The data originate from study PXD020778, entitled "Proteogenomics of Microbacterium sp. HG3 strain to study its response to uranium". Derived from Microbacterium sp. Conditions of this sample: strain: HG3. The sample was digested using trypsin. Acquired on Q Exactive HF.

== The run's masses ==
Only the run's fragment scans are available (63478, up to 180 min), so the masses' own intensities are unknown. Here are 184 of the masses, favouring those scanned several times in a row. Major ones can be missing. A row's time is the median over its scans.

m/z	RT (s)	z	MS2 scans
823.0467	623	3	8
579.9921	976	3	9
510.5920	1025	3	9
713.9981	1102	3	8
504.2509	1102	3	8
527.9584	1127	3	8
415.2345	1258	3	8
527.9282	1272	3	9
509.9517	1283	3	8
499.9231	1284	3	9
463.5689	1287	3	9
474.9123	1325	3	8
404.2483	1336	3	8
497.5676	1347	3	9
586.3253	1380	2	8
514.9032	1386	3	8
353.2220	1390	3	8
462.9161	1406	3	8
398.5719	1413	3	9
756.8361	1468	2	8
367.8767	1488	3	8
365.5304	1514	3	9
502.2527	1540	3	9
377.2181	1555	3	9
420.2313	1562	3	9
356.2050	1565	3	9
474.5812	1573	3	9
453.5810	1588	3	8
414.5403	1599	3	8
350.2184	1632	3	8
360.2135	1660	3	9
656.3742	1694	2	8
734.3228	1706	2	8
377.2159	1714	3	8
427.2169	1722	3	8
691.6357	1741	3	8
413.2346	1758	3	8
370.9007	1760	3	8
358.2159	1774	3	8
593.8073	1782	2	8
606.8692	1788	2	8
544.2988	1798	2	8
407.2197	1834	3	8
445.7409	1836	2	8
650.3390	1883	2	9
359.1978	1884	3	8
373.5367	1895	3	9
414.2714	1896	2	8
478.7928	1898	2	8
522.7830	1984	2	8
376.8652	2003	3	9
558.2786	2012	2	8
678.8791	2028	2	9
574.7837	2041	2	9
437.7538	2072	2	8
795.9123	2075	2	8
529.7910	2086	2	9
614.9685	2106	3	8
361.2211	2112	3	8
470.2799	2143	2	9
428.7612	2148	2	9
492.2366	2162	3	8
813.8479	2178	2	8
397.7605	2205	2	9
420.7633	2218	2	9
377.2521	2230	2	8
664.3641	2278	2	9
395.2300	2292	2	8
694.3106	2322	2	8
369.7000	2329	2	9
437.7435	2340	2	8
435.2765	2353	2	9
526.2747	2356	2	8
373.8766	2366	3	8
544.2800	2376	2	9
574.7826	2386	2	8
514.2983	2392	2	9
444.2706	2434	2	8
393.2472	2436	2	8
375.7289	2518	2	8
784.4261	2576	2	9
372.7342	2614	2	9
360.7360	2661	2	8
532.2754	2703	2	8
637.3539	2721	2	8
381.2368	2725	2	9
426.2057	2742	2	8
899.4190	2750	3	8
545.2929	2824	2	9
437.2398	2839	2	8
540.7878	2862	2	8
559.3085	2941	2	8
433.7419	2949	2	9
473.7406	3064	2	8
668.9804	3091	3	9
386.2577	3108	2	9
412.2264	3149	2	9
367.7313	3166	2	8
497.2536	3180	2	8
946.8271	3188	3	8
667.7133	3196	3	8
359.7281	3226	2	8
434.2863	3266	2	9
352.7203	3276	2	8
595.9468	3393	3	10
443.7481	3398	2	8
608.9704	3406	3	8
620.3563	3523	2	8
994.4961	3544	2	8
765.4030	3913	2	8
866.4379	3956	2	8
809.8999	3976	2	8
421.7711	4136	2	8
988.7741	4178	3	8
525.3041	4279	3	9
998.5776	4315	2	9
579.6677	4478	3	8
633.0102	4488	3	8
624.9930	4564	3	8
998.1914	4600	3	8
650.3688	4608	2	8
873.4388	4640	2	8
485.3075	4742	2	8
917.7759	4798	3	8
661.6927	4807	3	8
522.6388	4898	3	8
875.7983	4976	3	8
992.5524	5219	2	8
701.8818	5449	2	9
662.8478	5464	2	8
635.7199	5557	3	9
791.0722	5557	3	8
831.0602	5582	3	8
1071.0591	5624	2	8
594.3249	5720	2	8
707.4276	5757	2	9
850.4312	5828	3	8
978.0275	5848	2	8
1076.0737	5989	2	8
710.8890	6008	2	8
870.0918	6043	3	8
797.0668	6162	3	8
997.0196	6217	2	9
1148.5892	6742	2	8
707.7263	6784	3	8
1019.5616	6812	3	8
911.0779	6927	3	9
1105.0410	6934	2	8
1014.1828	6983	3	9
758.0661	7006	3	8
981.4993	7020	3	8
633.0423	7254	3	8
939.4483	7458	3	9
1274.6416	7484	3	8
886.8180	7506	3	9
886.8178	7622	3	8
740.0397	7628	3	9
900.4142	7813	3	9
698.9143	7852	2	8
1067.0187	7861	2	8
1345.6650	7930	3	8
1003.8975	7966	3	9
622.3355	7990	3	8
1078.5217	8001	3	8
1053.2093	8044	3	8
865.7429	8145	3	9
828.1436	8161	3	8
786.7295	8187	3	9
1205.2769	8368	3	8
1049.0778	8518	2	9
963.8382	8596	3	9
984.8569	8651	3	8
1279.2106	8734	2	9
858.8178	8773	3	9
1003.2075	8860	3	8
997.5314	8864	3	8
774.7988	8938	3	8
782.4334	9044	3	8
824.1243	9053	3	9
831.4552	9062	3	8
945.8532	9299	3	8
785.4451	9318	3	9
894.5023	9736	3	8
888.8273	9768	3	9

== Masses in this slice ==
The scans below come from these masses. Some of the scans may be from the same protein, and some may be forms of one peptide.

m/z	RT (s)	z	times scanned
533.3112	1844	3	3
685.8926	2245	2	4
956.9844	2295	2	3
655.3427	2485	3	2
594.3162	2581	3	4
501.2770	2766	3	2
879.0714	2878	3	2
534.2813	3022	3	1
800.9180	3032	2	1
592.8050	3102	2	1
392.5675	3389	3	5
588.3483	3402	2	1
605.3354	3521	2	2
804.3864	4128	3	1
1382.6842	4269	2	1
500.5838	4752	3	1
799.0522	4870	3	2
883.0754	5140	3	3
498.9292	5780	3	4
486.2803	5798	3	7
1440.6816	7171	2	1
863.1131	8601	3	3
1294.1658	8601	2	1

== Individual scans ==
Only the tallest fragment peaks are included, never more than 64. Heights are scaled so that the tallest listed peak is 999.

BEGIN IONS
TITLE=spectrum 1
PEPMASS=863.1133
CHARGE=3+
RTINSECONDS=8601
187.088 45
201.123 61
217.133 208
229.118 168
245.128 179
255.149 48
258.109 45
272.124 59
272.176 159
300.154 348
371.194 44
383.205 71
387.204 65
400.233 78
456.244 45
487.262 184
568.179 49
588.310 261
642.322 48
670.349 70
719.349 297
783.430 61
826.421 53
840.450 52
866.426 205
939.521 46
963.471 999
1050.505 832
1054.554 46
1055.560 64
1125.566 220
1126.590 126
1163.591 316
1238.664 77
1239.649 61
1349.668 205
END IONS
Labelled peaks: 201.123 = a2, 217.133 = int PF-CO, 229.118 = b2, 245.128 = int PF, 258.109 = int QE, 272.124 = int GVD, 300.154 = b3, 371.194 = int LQE, 383.205 = y3-NH3, 387.204 = int WLS, 400.233 = y3, 487.262 = y4, 588.310 = y5, 670.349 = b6, 719.349 = y6, 783.430 = b7, 840.450 = b8, 866.426 = y7, 939.521 = b9, 963.471 = y8, 1050.505 = y9, 1054.554 = b10, 1125.566 = b11, 1163.591 = y10, 1238.664 = b12, 1349.668 = y11
Peptide candidates:
  LDALQELGVDAIWLSPFMTSPQR: 99%
Source protein: Glycoside hydrolase family 13 protein (F6W70_11525, A0AAD3ZY46, Microbacterium maritypicum)

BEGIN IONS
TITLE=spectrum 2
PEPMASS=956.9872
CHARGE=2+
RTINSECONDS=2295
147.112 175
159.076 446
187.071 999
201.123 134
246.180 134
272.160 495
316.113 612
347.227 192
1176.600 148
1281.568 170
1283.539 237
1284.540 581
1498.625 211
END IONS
Labelled peaks: 147.112 = y1, 159.076 = b2, 246.180 = y2, 272.160 = b3, 347.227 = y3, 1176.600 = y12, 1281.568 = b14
Peptide candidates:
  SALVGGDHAGSEAEVSVTVK: 90%
Source protein: Trigger factor (tig, A0AAD3X5Z6, Microbacterium maritypicum)

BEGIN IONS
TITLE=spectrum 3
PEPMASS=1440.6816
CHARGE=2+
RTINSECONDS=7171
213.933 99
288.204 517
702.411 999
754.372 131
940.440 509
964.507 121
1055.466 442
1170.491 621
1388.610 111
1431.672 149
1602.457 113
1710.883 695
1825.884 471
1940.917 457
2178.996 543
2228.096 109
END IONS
Labelled peaks: 288.204 = y2, 702.411 = y6, 754.372 = b6, 940.440 = b8, 964.507 = y8, 1055.466 = b9, 1170.491 = b10, 1388.610 = b12, 1431.672 = precursor-H2O++, 1710.883 = y15, 1825.884 = y16, 1940.917 = y17
Peptide candidates:
  ERELPEADDDFAQIASEFDTIAELR: 90%
Source protein: Trigger factor (tig, A0AAD3X5Z6, Microbacterium maritypicum)

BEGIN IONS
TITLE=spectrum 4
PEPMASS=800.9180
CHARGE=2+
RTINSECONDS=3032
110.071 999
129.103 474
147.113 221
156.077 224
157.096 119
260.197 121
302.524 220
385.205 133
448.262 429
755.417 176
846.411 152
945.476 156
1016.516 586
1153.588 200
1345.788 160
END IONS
Labelled peaks: 110.071 = imm H, 129.103 = a2, 147.113 = y1, 157.096 = b2, 260.197 = y2, 448.262 = y4, 755.417 = y7, 846.411 = b8, 945.476 = b9, 1016.516 = b10, 1153.588 = b11
Peptide candidates:
  GVDGFRVDVAHGMIK: 99%
Source protein: Glycoside hydrolase family 13 protein (F6W70_11525, A0AAD3ZY46, Microbacterium maritypicum)

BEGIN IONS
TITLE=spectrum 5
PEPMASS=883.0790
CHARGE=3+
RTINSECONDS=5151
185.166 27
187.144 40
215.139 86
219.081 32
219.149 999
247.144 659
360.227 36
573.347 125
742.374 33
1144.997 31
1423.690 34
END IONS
Labelled peaks: 187.144 = int LT-CO, 215.139 = int LT, 219.149 = a2, 247.144 = b2, 360.227 = b3, 573.347 = y4, 742.374 = y6-NH3, 1423.690 = y11
Peptide candidates:
  FVLTDSNC(+57.02)ATDWESVYADRLER: 60%

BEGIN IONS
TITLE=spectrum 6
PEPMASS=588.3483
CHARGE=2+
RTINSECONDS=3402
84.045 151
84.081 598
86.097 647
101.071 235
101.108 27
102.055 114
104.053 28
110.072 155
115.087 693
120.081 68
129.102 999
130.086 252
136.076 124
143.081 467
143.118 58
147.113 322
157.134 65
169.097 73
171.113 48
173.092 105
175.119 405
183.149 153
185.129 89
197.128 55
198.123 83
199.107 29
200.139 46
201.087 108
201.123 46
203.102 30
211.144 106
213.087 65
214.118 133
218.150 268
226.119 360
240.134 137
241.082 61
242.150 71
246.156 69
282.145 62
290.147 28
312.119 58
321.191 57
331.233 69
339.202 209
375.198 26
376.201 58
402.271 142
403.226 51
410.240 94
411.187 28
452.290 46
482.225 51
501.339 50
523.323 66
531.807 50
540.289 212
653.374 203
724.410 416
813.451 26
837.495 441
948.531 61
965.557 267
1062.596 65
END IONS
Labelled peaks: 84.045 = imm Q-NH3, 86.097 = imm L/I, 101.071 = imm Q, 110.072 = imm H, 175.119 = y1, 183.149 = a2, 211.144 = b2, 290.147 = y2, 321.191 = b3-H2O, 339.202 = b3, 403.226 = y3, 410.240 = y7-H2O++, 452.290 = b4, 523.323 = b5, 531.807 = y9++, 540.289 = y4, 653.374 = y5, 724.410 = y6, 837.495 = y7, 948.531 = y8-NH3, 965.557 = y8, 1062.596 = y9
Peptide candidates:
  LPQLAIHLDR: 99%
Source protein: M18 family aminopeptidase (NMQ05_15200, A0ACD4B407, Microbacterium maritypicum)

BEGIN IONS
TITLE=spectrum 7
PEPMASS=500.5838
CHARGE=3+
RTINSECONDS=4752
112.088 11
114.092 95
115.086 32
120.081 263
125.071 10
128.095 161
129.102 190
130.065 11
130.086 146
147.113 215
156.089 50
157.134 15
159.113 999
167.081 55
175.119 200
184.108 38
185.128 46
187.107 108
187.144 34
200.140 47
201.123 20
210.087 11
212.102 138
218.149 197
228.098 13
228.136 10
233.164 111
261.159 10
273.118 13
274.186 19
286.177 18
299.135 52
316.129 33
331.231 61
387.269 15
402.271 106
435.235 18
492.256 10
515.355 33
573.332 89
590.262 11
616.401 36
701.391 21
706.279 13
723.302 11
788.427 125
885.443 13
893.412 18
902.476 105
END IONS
Labelled peaks: 112.088 = imm R-NH3, 120.081 = imm F, 157.134 = a2, 175.119 = y1, 185.128 = b2, 286.177 = b3, 893.412 = b8
Peptide candidates:
  IATLDTYDGEVFR: 25%
Source protein: Transglutaminase (DC432_15745, A0A2T7VN07, Microbacterium testaceum), if the peptide is right

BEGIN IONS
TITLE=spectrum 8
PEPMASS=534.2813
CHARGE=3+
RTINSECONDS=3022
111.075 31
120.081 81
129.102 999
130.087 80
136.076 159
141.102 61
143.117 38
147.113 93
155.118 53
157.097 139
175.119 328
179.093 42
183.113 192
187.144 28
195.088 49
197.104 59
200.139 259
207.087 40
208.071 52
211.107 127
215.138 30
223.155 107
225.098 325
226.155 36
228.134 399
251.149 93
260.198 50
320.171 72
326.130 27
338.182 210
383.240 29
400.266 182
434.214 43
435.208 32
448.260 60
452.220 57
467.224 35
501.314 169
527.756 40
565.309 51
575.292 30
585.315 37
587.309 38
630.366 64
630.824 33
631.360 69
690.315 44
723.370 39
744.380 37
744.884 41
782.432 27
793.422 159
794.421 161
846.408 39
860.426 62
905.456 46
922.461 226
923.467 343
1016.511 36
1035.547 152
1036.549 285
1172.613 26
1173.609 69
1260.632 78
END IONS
Same neutral mass as scan 4, at another charge and at about the same time. Recurring here: scan 4's b2, b8, b10, y1, y2 and y4.
Labelled peaks: 120.081 = imm F, 129.102 = a2, 130.087 = y1-NH3, 147.113 = y1, 157.097 = b2, 260.198 = y2, 320.171 = y6-NH3++, 326.130 = int HGM, 448.260 = y4, 585.315 = y5, 846.408 = b8, 1016.511 = b10
Peptide candidates:
  GVDGFRVDVAHGMIK: 90%
Source protein: Glycoside hydrolase family 13 protein (F6W70_11525, A0AAD3ZY46, Microbacterium maritypicum)

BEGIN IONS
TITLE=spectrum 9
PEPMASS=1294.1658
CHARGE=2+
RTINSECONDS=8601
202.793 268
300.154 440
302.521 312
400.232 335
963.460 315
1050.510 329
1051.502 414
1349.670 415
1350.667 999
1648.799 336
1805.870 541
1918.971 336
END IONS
Same neutral mass as scan 1, in a different charge state and at about the same time. Recurring here: scan 1's b3, y3, y8, y9 and y11.
Labelled peaks: 300.154 = b3, 400.232 = y3, 963.460 = y8, 1050.510 = y9, 1349.670 = y11, 1648.799 = y14
Peptide candidates:
  LDALQELGVDAIWLSPFMTSPQR: 90%
Source protein: Glycoside hydrolase family 13 protein (F6W70_11525, A0AAD3ZY46, Microbacterium maritypicum)

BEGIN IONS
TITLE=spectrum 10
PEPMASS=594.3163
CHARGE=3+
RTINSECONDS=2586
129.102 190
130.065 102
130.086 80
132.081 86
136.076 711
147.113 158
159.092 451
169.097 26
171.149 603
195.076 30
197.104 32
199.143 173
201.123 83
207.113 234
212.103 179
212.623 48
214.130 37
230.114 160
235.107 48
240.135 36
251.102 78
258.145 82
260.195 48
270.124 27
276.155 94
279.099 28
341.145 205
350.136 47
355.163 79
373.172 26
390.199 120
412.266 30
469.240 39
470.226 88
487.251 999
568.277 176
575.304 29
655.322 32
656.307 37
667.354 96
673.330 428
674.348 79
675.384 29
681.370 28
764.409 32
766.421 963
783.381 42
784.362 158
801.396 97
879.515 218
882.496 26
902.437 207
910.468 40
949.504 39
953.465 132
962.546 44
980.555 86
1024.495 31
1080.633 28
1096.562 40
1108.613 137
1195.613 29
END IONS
Labelled peaks: 129.102 = y1-H2O, 130.086 = y1-NH3, 147.113 = y1, 159.092 = imm W, 169.097 = int PA, 171.149 = a2, 199.143 = b2, 212.103 = int PN, 214.130 = int GR, 230.114 = int TQ, 240.135 = int PAA, 258.145 = y2-H2O, 276.155 = y2, 341.145 = int PNE, 355.163 = int PAAD, 373.172 = y3-NH3, 390.199 = y3, 412.266 = b4, 469.240 = y4-H2O, 470.226 = y4-NH3, 487.251 = y4, 655.322 = y5-H2O, 656.307 = y5-NH3, 673.330 = y5, 766.421 = b8, 783.381 = y6-H2O, 784.362 = y6-NH3, 801.396 = y6, 902.437 = y7, 962.546 = b10-H2O, 980.555 = b10, 1108.613 = b11
Peptide candidates:
  VVGRPAADITQWPNEK: 99%
Source protein: Trigger factor (tig, A0AAD3X5Z6, Microbacterium maritypicum)

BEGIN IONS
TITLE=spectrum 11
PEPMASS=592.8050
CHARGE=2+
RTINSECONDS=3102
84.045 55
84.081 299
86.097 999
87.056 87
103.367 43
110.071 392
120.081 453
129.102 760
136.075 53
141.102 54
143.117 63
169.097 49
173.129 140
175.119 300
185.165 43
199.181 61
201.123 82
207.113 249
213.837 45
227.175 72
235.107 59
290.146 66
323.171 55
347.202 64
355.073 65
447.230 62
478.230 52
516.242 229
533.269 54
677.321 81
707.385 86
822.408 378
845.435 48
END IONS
Labelled peaks: 84.081 = imm K-NH3, 86.097 = imm L/I, 120.081 = imm F, 175.119 = y1, 207.113 = a2, 235.107 = b2, 447.230 = y5, 478.230 = b4, 707.385 = y7, 822.408 = y8
Peptide candidates:
  SFKDLFGGASR: 99%

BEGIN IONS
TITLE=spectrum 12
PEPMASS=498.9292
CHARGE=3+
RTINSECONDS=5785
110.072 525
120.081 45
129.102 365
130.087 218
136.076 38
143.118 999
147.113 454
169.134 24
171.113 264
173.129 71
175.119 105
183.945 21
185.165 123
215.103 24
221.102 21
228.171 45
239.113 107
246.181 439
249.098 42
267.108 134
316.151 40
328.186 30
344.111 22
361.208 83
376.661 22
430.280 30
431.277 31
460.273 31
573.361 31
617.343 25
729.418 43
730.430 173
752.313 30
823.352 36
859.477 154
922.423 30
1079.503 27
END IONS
Labelled peaks: 129.102 = y1-H2O, 130.087 = y1-NH3, 143.118 = a2, 147.113 = y1, 171.113 = b2, 215.103 = int VD, 228.171 = y2-H2O, 246.181 = y2, 328.186 = int LVD, 361.208 = y3, 460.273 = y4, 573.361 = y5, 752.313 = b7, 823.352 = b8, 922.423 = b9
Peptide candidates:
  AVISDIDAVLVDVK plus a calcium ion in place of two protons (+37.947 Da), site not determined: 90%

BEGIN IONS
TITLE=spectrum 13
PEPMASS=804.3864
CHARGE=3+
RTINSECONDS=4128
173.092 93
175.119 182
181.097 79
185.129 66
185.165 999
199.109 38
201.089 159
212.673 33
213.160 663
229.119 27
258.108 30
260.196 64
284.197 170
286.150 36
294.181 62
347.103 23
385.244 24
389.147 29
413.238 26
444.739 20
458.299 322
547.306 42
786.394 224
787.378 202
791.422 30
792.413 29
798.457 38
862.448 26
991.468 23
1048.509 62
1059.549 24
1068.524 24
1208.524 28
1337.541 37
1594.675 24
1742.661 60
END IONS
Labelled peaks: 181.097 = int PT-H2O, 185.129 = int LA, 185.165 = a2, 199.109 = int PT, 213.160 = b2, 258.108 = int GEA, 260.196 = y2, 284.197 = b3, 347.103 = int C(+57.02)GE, 385.244 = a4, 413.238 = b4, 458.299 = y4, 791.422 = y6, 862.448 = y7, 1048.509 = y9, 1208.524 = y10
Peptide candidates:
  VLAEYDGDRALC(+57.02)GEAWM(+15.99)PTLK: 90%
Source protein: Glycoside hydrolase family 13 protein (F6W70_11525, A0AAD3ZY46, Microbacterium maritypicum)

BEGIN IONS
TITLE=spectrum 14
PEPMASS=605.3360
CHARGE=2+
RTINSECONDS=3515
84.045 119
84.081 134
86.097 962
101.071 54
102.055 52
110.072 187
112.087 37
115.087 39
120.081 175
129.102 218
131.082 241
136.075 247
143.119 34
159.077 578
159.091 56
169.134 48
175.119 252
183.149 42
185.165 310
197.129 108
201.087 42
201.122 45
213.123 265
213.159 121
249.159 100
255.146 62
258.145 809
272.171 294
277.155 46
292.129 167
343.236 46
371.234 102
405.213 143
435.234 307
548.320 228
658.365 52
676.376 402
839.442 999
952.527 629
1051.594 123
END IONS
Labelled peaks: 84.045 = imm Q-NH3, 86.097 = imm L/I, 101.071 = imm Q, 112.087 = imm R-NH3, 131.082 = a2, 136.075 = imm Y, 159.077 = b2, 175.119 = y1, 185.165 = int VI-CO, 213.159 = int VI, 249.159 = int IY-CO, 255.146 = y2-NH3, 258.145 = b3, 272.171 = y2, 277.155 = int IY, 292.129 = int YQ, 343.236 = a4, 371.234 = b4, 405.213 = int IYQ, 435.234 = y3, 548.320 = y4, 676.376 = y5, 839.442 = y6, 952.527 = y7, 1051.594 = y8
Peptide candidates:
  SAVIYQIYPR: 99%
Source protein: Glycoside hydrolase family 13 protein (F6W70_11525, A0AAD3ZY46, Microbacterium maritypicum)

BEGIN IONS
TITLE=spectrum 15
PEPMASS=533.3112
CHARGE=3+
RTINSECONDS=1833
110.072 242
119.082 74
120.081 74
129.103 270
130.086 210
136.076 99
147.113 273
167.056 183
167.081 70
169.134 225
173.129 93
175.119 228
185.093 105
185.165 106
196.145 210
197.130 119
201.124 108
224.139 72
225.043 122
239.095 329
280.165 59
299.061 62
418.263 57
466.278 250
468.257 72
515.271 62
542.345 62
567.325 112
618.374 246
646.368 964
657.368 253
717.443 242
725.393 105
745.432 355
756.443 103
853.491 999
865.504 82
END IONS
Labelled peaks: 120.081 = imm F, 129.103 = y1-H2O, 130.086 = y1-NH3, 147.113 = y1, 169.134 = int VP-CO, 197.130 = int VP, 201.124 = y2-NH3, 468.257 = int PVDR, 515.271 = b5-H2O, 542.345 = y5, 618.374 = a6, 646.368 = b6, 657.368 = y6, 717.443 = a7, 745.432 = b7, 756.443 = y7, 853.491 = y8
Peptide candidates:
  ARFGTLVPVDRPAAK: 90%
Source protein: Trigger factor (tig, A0AAD3X5Z6, Microbacterium maritypicum)

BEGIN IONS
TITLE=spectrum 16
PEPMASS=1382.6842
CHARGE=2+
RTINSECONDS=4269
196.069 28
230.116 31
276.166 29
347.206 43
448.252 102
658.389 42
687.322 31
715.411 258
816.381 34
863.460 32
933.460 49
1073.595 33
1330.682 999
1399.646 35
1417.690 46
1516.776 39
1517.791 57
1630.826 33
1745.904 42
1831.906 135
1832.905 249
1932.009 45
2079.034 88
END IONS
Labelled peaks: 230.116 = int TQ, 276.166 = y2, 347.206 = y3, 448.252 = y4, 658.389 = y6, 687.322 = b7, 715.411 = y7, 816.381 = b8-H2O, 933.460 = b9, 1073.595 = y11, 1330.682 = y13, 1516.776 = y15, 1517.791 = y15 isotope, 1630.826 = y16, 1831.906 = y18, 1832.905 = y18 isotope
Peptide candidates:
  AGVTTQEFVSNNSVPC(+57.02)GSTIGPITATR: 90%
Source protein: M18 family aminopeptidase (NMQ05_15200, A0ACD4B407, Microbacterium maritypicum)

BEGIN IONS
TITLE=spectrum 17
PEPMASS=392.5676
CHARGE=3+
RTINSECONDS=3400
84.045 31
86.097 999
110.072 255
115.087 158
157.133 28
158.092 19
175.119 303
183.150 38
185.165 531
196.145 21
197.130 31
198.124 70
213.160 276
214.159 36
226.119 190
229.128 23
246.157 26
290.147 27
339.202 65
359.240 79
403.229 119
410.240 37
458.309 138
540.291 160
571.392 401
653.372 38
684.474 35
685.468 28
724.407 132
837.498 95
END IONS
Same neutral mass as scan 6, at another charge and at about the same time. The peaks in common include that scan's b3, y1, y2, y3, y4, y5, y6 and y7.
Labelled peaks: 84.045 = imm Q-NH3, 86.097 = imm L/I, 110.072 = imm H, 158.092 = y1-NH3, 175.119 = y1, 183.150 = a2, 198.124 = int PQ-CO, 226.119 = int PQ, 290.147 = y2, 339.202 = b3, 403.229 = y3, 410.240 = y7-H2O++, 540.291 = y4, 653.372 = y5, 724.407 = y6, 837.498 = y7
Peptide candidates:
  LPQLAIHLDR: 99%
Source protein: M18 family aminopeptidase (NMQ05_15200, A0ACD4B407, Microbacterium maritypicum)

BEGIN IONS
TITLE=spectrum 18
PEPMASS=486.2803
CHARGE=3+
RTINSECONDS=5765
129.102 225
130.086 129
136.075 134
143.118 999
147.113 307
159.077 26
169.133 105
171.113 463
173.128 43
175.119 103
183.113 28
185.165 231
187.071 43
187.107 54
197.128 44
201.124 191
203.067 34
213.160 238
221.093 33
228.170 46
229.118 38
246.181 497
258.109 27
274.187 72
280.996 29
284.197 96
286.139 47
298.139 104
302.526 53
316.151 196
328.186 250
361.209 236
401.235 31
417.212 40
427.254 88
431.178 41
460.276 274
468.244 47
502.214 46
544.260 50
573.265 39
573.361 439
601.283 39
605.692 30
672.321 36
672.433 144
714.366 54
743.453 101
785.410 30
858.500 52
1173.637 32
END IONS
Compared with scan 12, the neutral mass is about 37.95 Da lighter. Shared peaks include that scan's b2, y1, y2, y3, y4 and y5. Shifted by that mass: that scan's b7 to 714.366, b8 to 785.410.
Labelled peaks: 129.102 = y1-H2O, 130.086 = y1-NH3, 143.118 = a2, 147.113 = y1, 159.077 = int DA-CO, 171.113 = b2, 173.128 = int IS-CO, 183.113 = int IS-H2O, 185.165 = int VI-CO, 187.071 = int DA, 201.124 = int IS, 203.067 = int SD, 213.160 = int VI, 228.170 = y2-H2O, 229.118 = int DI, 246.181 = y2, 284.197 = b3, 286.139 = int DAV, 298.139 = int ISD-H2O, 316.151 = int ISD, 328.186 = int LVD, 361.209 = y3, 427.254 = int VLVD, 431.178 = int SDID, 460.276 = y4, 468.244 = b5-H2O, 573.361 = y5, 672.433 = y6, 714.366 = b7, 785.410 = b8, 858.500 = y8, 1173.637 = y11
Peptide candidates:
  AVISDIDAVLVDVK: 99%

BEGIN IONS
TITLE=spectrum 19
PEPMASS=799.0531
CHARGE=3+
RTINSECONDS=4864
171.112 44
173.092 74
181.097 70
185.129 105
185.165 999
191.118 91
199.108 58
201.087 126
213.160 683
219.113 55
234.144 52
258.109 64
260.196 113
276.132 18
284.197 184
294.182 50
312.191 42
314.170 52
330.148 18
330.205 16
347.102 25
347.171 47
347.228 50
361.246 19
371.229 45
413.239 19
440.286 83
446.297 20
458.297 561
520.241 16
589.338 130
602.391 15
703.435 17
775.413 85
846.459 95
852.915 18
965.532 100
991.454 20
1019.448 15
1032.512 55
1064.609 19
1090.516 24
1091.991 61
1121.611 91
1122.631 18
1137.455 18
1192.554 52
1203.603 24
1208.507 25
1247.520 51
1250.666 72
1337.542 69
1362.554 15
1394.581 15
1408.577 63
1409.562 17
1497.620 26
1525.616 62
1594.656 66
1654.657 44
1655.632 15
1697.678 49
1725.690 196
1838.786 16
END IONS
Relative to scan 13, this peptide measures about 16.00 Da lighter. The peaks in common include that scan's b2, b3, b4, y2 and y4. Moved by the same mass: scan 13's y6 to 775.413, y7 to 846.459, y9 to 1032.512.
Labelled peaks: 171.112 = int PT-CO, 173.092 = int AE-CO, 181.097 = int PT-H2O, 185.129 = int LA, 185.165 = a2, 199.108 = int PT, 201.087 = int AE, 213.160 = b2, 258.109 = int GEA, 260.196 = y2, 284.197 = b3, 294.182 = int PTL-H2O, 312.191 = int PTL, 314.170 = int LAE, 330.148 = int MPT, 347.102 = int C(+57.02)GE, 361.246 = y3, 413.239 = b4, 440.286 = y4-H2O, 458.297 = y4, 589.338 = y5, 775.413 = y6, 846.459 = y7, 852.915 = y15++, 1032.512 = y9, 1090.516 = b10, 1091.991 = y19++, 1192.554 = y10, 1203.603 = b11
Peptide candidates:
  VLAEYDGDRALC(+57.02)GEAWMPTLK: 99%
Source protein: Glycoside hydrolase family 13 protein (F6W70_11525, A0AAD3ZY46, Microbacterium maritypicum)
Further peaks fit a co-eluting peptide: AFQEGVDFTGVVLSK (2+), giving 219.113 = b2, 234.144 = y2, 347.171 = b3, 347.228 = y3, 446.297 = y4, 602.391 = y6, 703.435 = y7, 965.532 = y9, 1250.666 = y12

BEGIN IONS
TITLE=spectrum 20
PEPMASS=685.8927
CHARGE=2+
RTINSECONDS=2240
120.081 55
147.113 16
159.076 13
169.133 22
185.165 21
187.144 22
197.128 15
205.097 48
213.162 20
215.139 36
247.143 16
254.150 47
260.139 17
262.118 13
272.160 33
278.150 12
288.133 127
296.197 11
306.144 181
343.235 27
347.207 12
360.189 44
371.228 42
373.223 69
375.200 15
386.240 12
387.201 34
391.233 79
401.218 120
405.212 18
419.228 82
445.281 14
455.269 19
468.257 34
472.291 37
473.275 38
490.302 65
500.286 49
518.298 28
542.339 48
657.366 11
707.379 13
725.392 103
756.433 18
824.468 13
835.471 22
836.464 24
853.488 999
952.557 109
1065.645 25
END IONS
Relative to scan 15, the neutral mass is about 227.14 Da lighter. The peaks in common include scan 15's y1, y5, y6, y7 and y8. Moved by the same mass: that scan's b6 to 419.228 (b4 here), b7 to 518.298 (b5 here).
Labelled peaks: 120.081 = imm F, 147.113 = y1, 159.076 = int GT, 169.133 = int VP-CO, 185.165 = int LV-CO, 187.144 = int TL-CO, 197.128 = int VP, 205.097 = b2, 213.162 = int LV, 215.139 = int TL, 272.160 = y3-NH3, 278.150 = a3, 288.133 = b3-H2O, 296.197 = int VPV, 306.144 = b3, 371.228 = int GTLV, 386.240 = y4, 391.233 = a4, 401.218 = b4-H2O, 419.228 = b4, 468.257 = int PVDR, 490.302 = a5, 500.286 = b5-H2O, 518.298 = b5, 542.339 = y5, 657.366 = y6, 756.433 = y7, 835.471 = y8-H2O, 836.464 = y8-NH3, 853.488 = y8, 952.557 = y9, 1065.645 = y10
Peptide candidates:
  FGTLVPVDRPAAK: 99%
Source protein: Trigger factor (tig, A0AAD3X5Z6, Microbacterium maritypicum)

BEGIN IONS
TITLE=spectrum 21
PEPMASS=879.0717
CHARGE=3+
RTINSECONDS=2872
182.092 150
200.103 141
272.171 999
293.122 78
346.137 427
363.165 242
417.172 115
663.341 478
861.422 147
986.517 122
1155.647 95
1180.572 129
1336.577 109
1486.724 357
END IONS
Labelled peaks: 182.092 = b2-H2O, 200.103 = b2, 346.137 = b3-NH3, 363.165 = b3, 417.172 = b4-NH3, 663.341 = y6, 986.517 = y9, 1180.572 = y11
Peptide candidates:
  QAYASSWC(+57.02)LSSDVGHSVHPNYAAK: 60%
Source protein: M18 family aminopeptidase (NMQ05_15200, A0ACD4B407, Microbacterium maritypicum), if the peptide is right

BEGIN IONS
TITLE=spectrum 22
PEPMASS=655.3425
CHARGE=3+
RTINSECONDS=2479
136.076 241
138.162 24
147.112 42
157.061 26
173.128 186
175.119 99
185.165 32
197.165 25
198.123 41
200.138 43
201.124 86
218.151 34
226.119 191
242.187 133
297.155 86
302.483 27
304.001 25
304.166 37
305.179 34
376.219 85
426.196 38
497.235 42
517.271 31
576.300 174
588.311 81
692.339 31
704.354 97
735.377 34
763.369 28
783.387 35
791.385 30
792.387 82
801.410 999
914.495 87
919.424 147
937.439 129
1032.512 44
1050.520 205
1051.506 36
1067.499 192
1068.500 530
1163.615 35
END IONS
Labelled peaks: 136.076 = imm Y, 147.112 = y1, 198.123 = int PQ-CO, 200.138 = b2, 201.124 = y2-NH3, 218.151 = y2, 226.119 = int PQ, 297.155 = int PQA, 305.179 = y3, 376.219 = y4, 426.196 = int PQAE, 497.235 = int PQAEA, 576.300 = y6, 692.339 = b7, 704.354 = y7, 735.377 = a8, 763.369 = b8, 783.387 = y8-H2O, 801.410 = y8, 914.495 = y9, 919.424 = b10-H2O, 937.439 = b10, 1032.512 = b11-H2O, 1050.520 = b11, 1163.615 = b12
Peptide candidates:
  AKTGGNYASSLLPQAEASAK: 99%

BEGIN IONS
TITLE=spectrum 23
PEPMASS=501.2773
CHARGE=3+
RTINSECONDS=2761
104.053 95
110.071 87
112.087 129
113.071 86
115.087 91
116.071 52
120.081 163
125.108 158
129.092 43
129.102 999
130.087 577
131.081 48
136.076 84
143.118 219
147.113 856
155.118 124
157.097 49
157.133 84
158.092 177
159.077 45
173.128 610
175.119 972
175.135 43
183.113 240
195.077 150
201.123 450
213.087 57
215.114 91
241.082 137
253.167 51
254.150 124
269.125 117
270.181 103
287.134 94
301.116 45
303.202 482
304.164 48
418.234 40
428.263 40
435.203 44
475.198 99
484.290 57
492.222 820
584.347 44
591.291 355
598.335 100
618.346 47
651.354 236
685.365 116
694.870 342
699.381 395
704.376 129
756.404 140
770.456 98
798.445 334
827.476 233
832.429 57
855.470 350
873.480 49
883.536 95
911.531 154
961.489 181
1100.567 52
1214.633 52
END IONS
Labelled peaks: 104.053 = imm M, 112.087 = imm R-NH3, 129.102 = int VG-CO, 131.081 = int SA-CO, 157.097 = int VG, 158.092 = y1-NH3, 159.077 = int SA, 173.128 = a2, 175.119 = y1, 183.113 = b2-H2O, 201.123 = b2, 254.150 = b3-H2O, 270.181 = int LVG, 287.134 = y2-NH3, 304.164 = y2, 428.263 = int SALR, 435.203 = y3, 475.198 = y4-NH3, 492.222 = y4, 591.291 = y5, 651.354 = y11++, 694.870 = y12++, 704.376 = y6, 770.456 = a7, 798.445 = b7, 832.429 = y7, 883.536 = a8, 911.531 = b8
Peptide candidates:
  LSALREQLVGMER: 99%

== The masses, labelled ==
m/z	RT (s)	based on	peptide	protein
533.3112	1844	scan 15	ARFGTLVPVDRPAAK	tig
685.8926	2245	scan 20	FGTLVPVDRPAAK	tig
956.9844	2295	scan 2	SALVGGDHAGSEAEVSVTVK	tig
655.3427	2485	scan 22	AKTGGNYASSLLPQAEASAK	-
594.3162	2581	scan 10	VVGRPAADITQWPNEK	tig
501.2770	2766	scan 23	LSALREQLVGMER	-
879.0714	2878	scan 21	QAYASSWC(+57.02)LSSDVGHSVHPNYAAK (uncertain)	M18 family aminopeptidase (A0ACD4B407), if the peptide is right
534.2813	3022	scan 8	GVDGFRVDVAHGMIK	Glycoside hydrolase family 13 protein (A0AAD3ZY46)
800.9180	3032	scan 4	GVDGFRVDVAHGMIK	Glycoside hydrolase family 13 protein (A0AAD3ZY46)
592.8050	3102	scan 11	SFKDLFGGASR	-
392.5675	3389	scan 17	LPQLAIHLDR	M18 family aminopeptidase (A0ACD4B407)
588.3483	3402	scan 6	LPQLAIHLDR	M18 family aminopeptidase (A0ACD4B407)
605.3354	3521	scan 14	SAVIYQIYPR	Glycoside hydrolase family 13 protein (A0AAD3ZY46)
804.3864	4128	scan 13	VLAEYDGDRALC(+57.02)GEAWM(+15.99)PTLK	Glycoside hydrolase family 13 protein (A0AAD3ZY46)
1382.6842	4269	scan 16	AGVTTQEFVSNNSVPC(+57.02)GSTIGPITATR	M18 family aminopeptidase (A0ACD4B407)
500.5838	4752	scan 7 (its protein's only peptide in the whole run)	IATLDTYDGEVFR (only a guess)	Transglutaminase (A0A2T7VN07), if the peptide is right (rests on one peptide)
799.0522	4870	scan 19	VLAEYDGDRALC(+57.02)GEAWMPTLK	Glycoside hydrolase family 13 protein (A0AAD3ZY46)
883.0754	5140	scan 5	FVLTDSNC(+57.02)ATDWESVYADRLER (uncertain)	-
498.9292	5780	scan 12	AVISDIDAVLVDVK and a calcium ion in place of two protons (+37.947 Da), position not fixed by the fragments	-
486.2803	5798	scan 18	AVISDIDAVLVDVK	-
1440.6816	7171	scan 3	ERELPEADDDFAQIASEFDTIAELR	tig
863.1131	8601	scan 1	LDALQELGVDAIWLSPFMTSPQR	Glycoside hydrolase family 13 protein (A0AAD3ZY46)
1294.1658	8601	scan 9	LDALQELGVDAIWLSPFMTSPQR	Glycoside hydrolase family 13 protein (A0AAD3ZY46)

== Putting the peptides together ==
- Scans 1, 4, 8, 9, 13, 14 and 19: 4 peptides of Glycoside hydrolase family 13 protein (F6W70_11525, A0AAD3ZY46, Microbacterium maritypicum). These scans cover residues 17-26, 46-68, 209-223 and 264-284 of its 556 residues.
- Scans 2, 3, 10, 15 and 20: 5 peptides of Trigger factor (tig, A0AAD3X5Z6, Microbacterium maritypicum). These scans cover residues 88-103, 152-166, 219-238 and 242-266 of its 489 residues.
- Scans 6, 16 and 17: 2 peptides of M18 family aminopeptidase (NMQ05_15200, A0ACD4B407, Microbacterium maritypicum). These scans cover residues 150-159 and 361-387 of its 427 residues. Scan 21 may belong here too.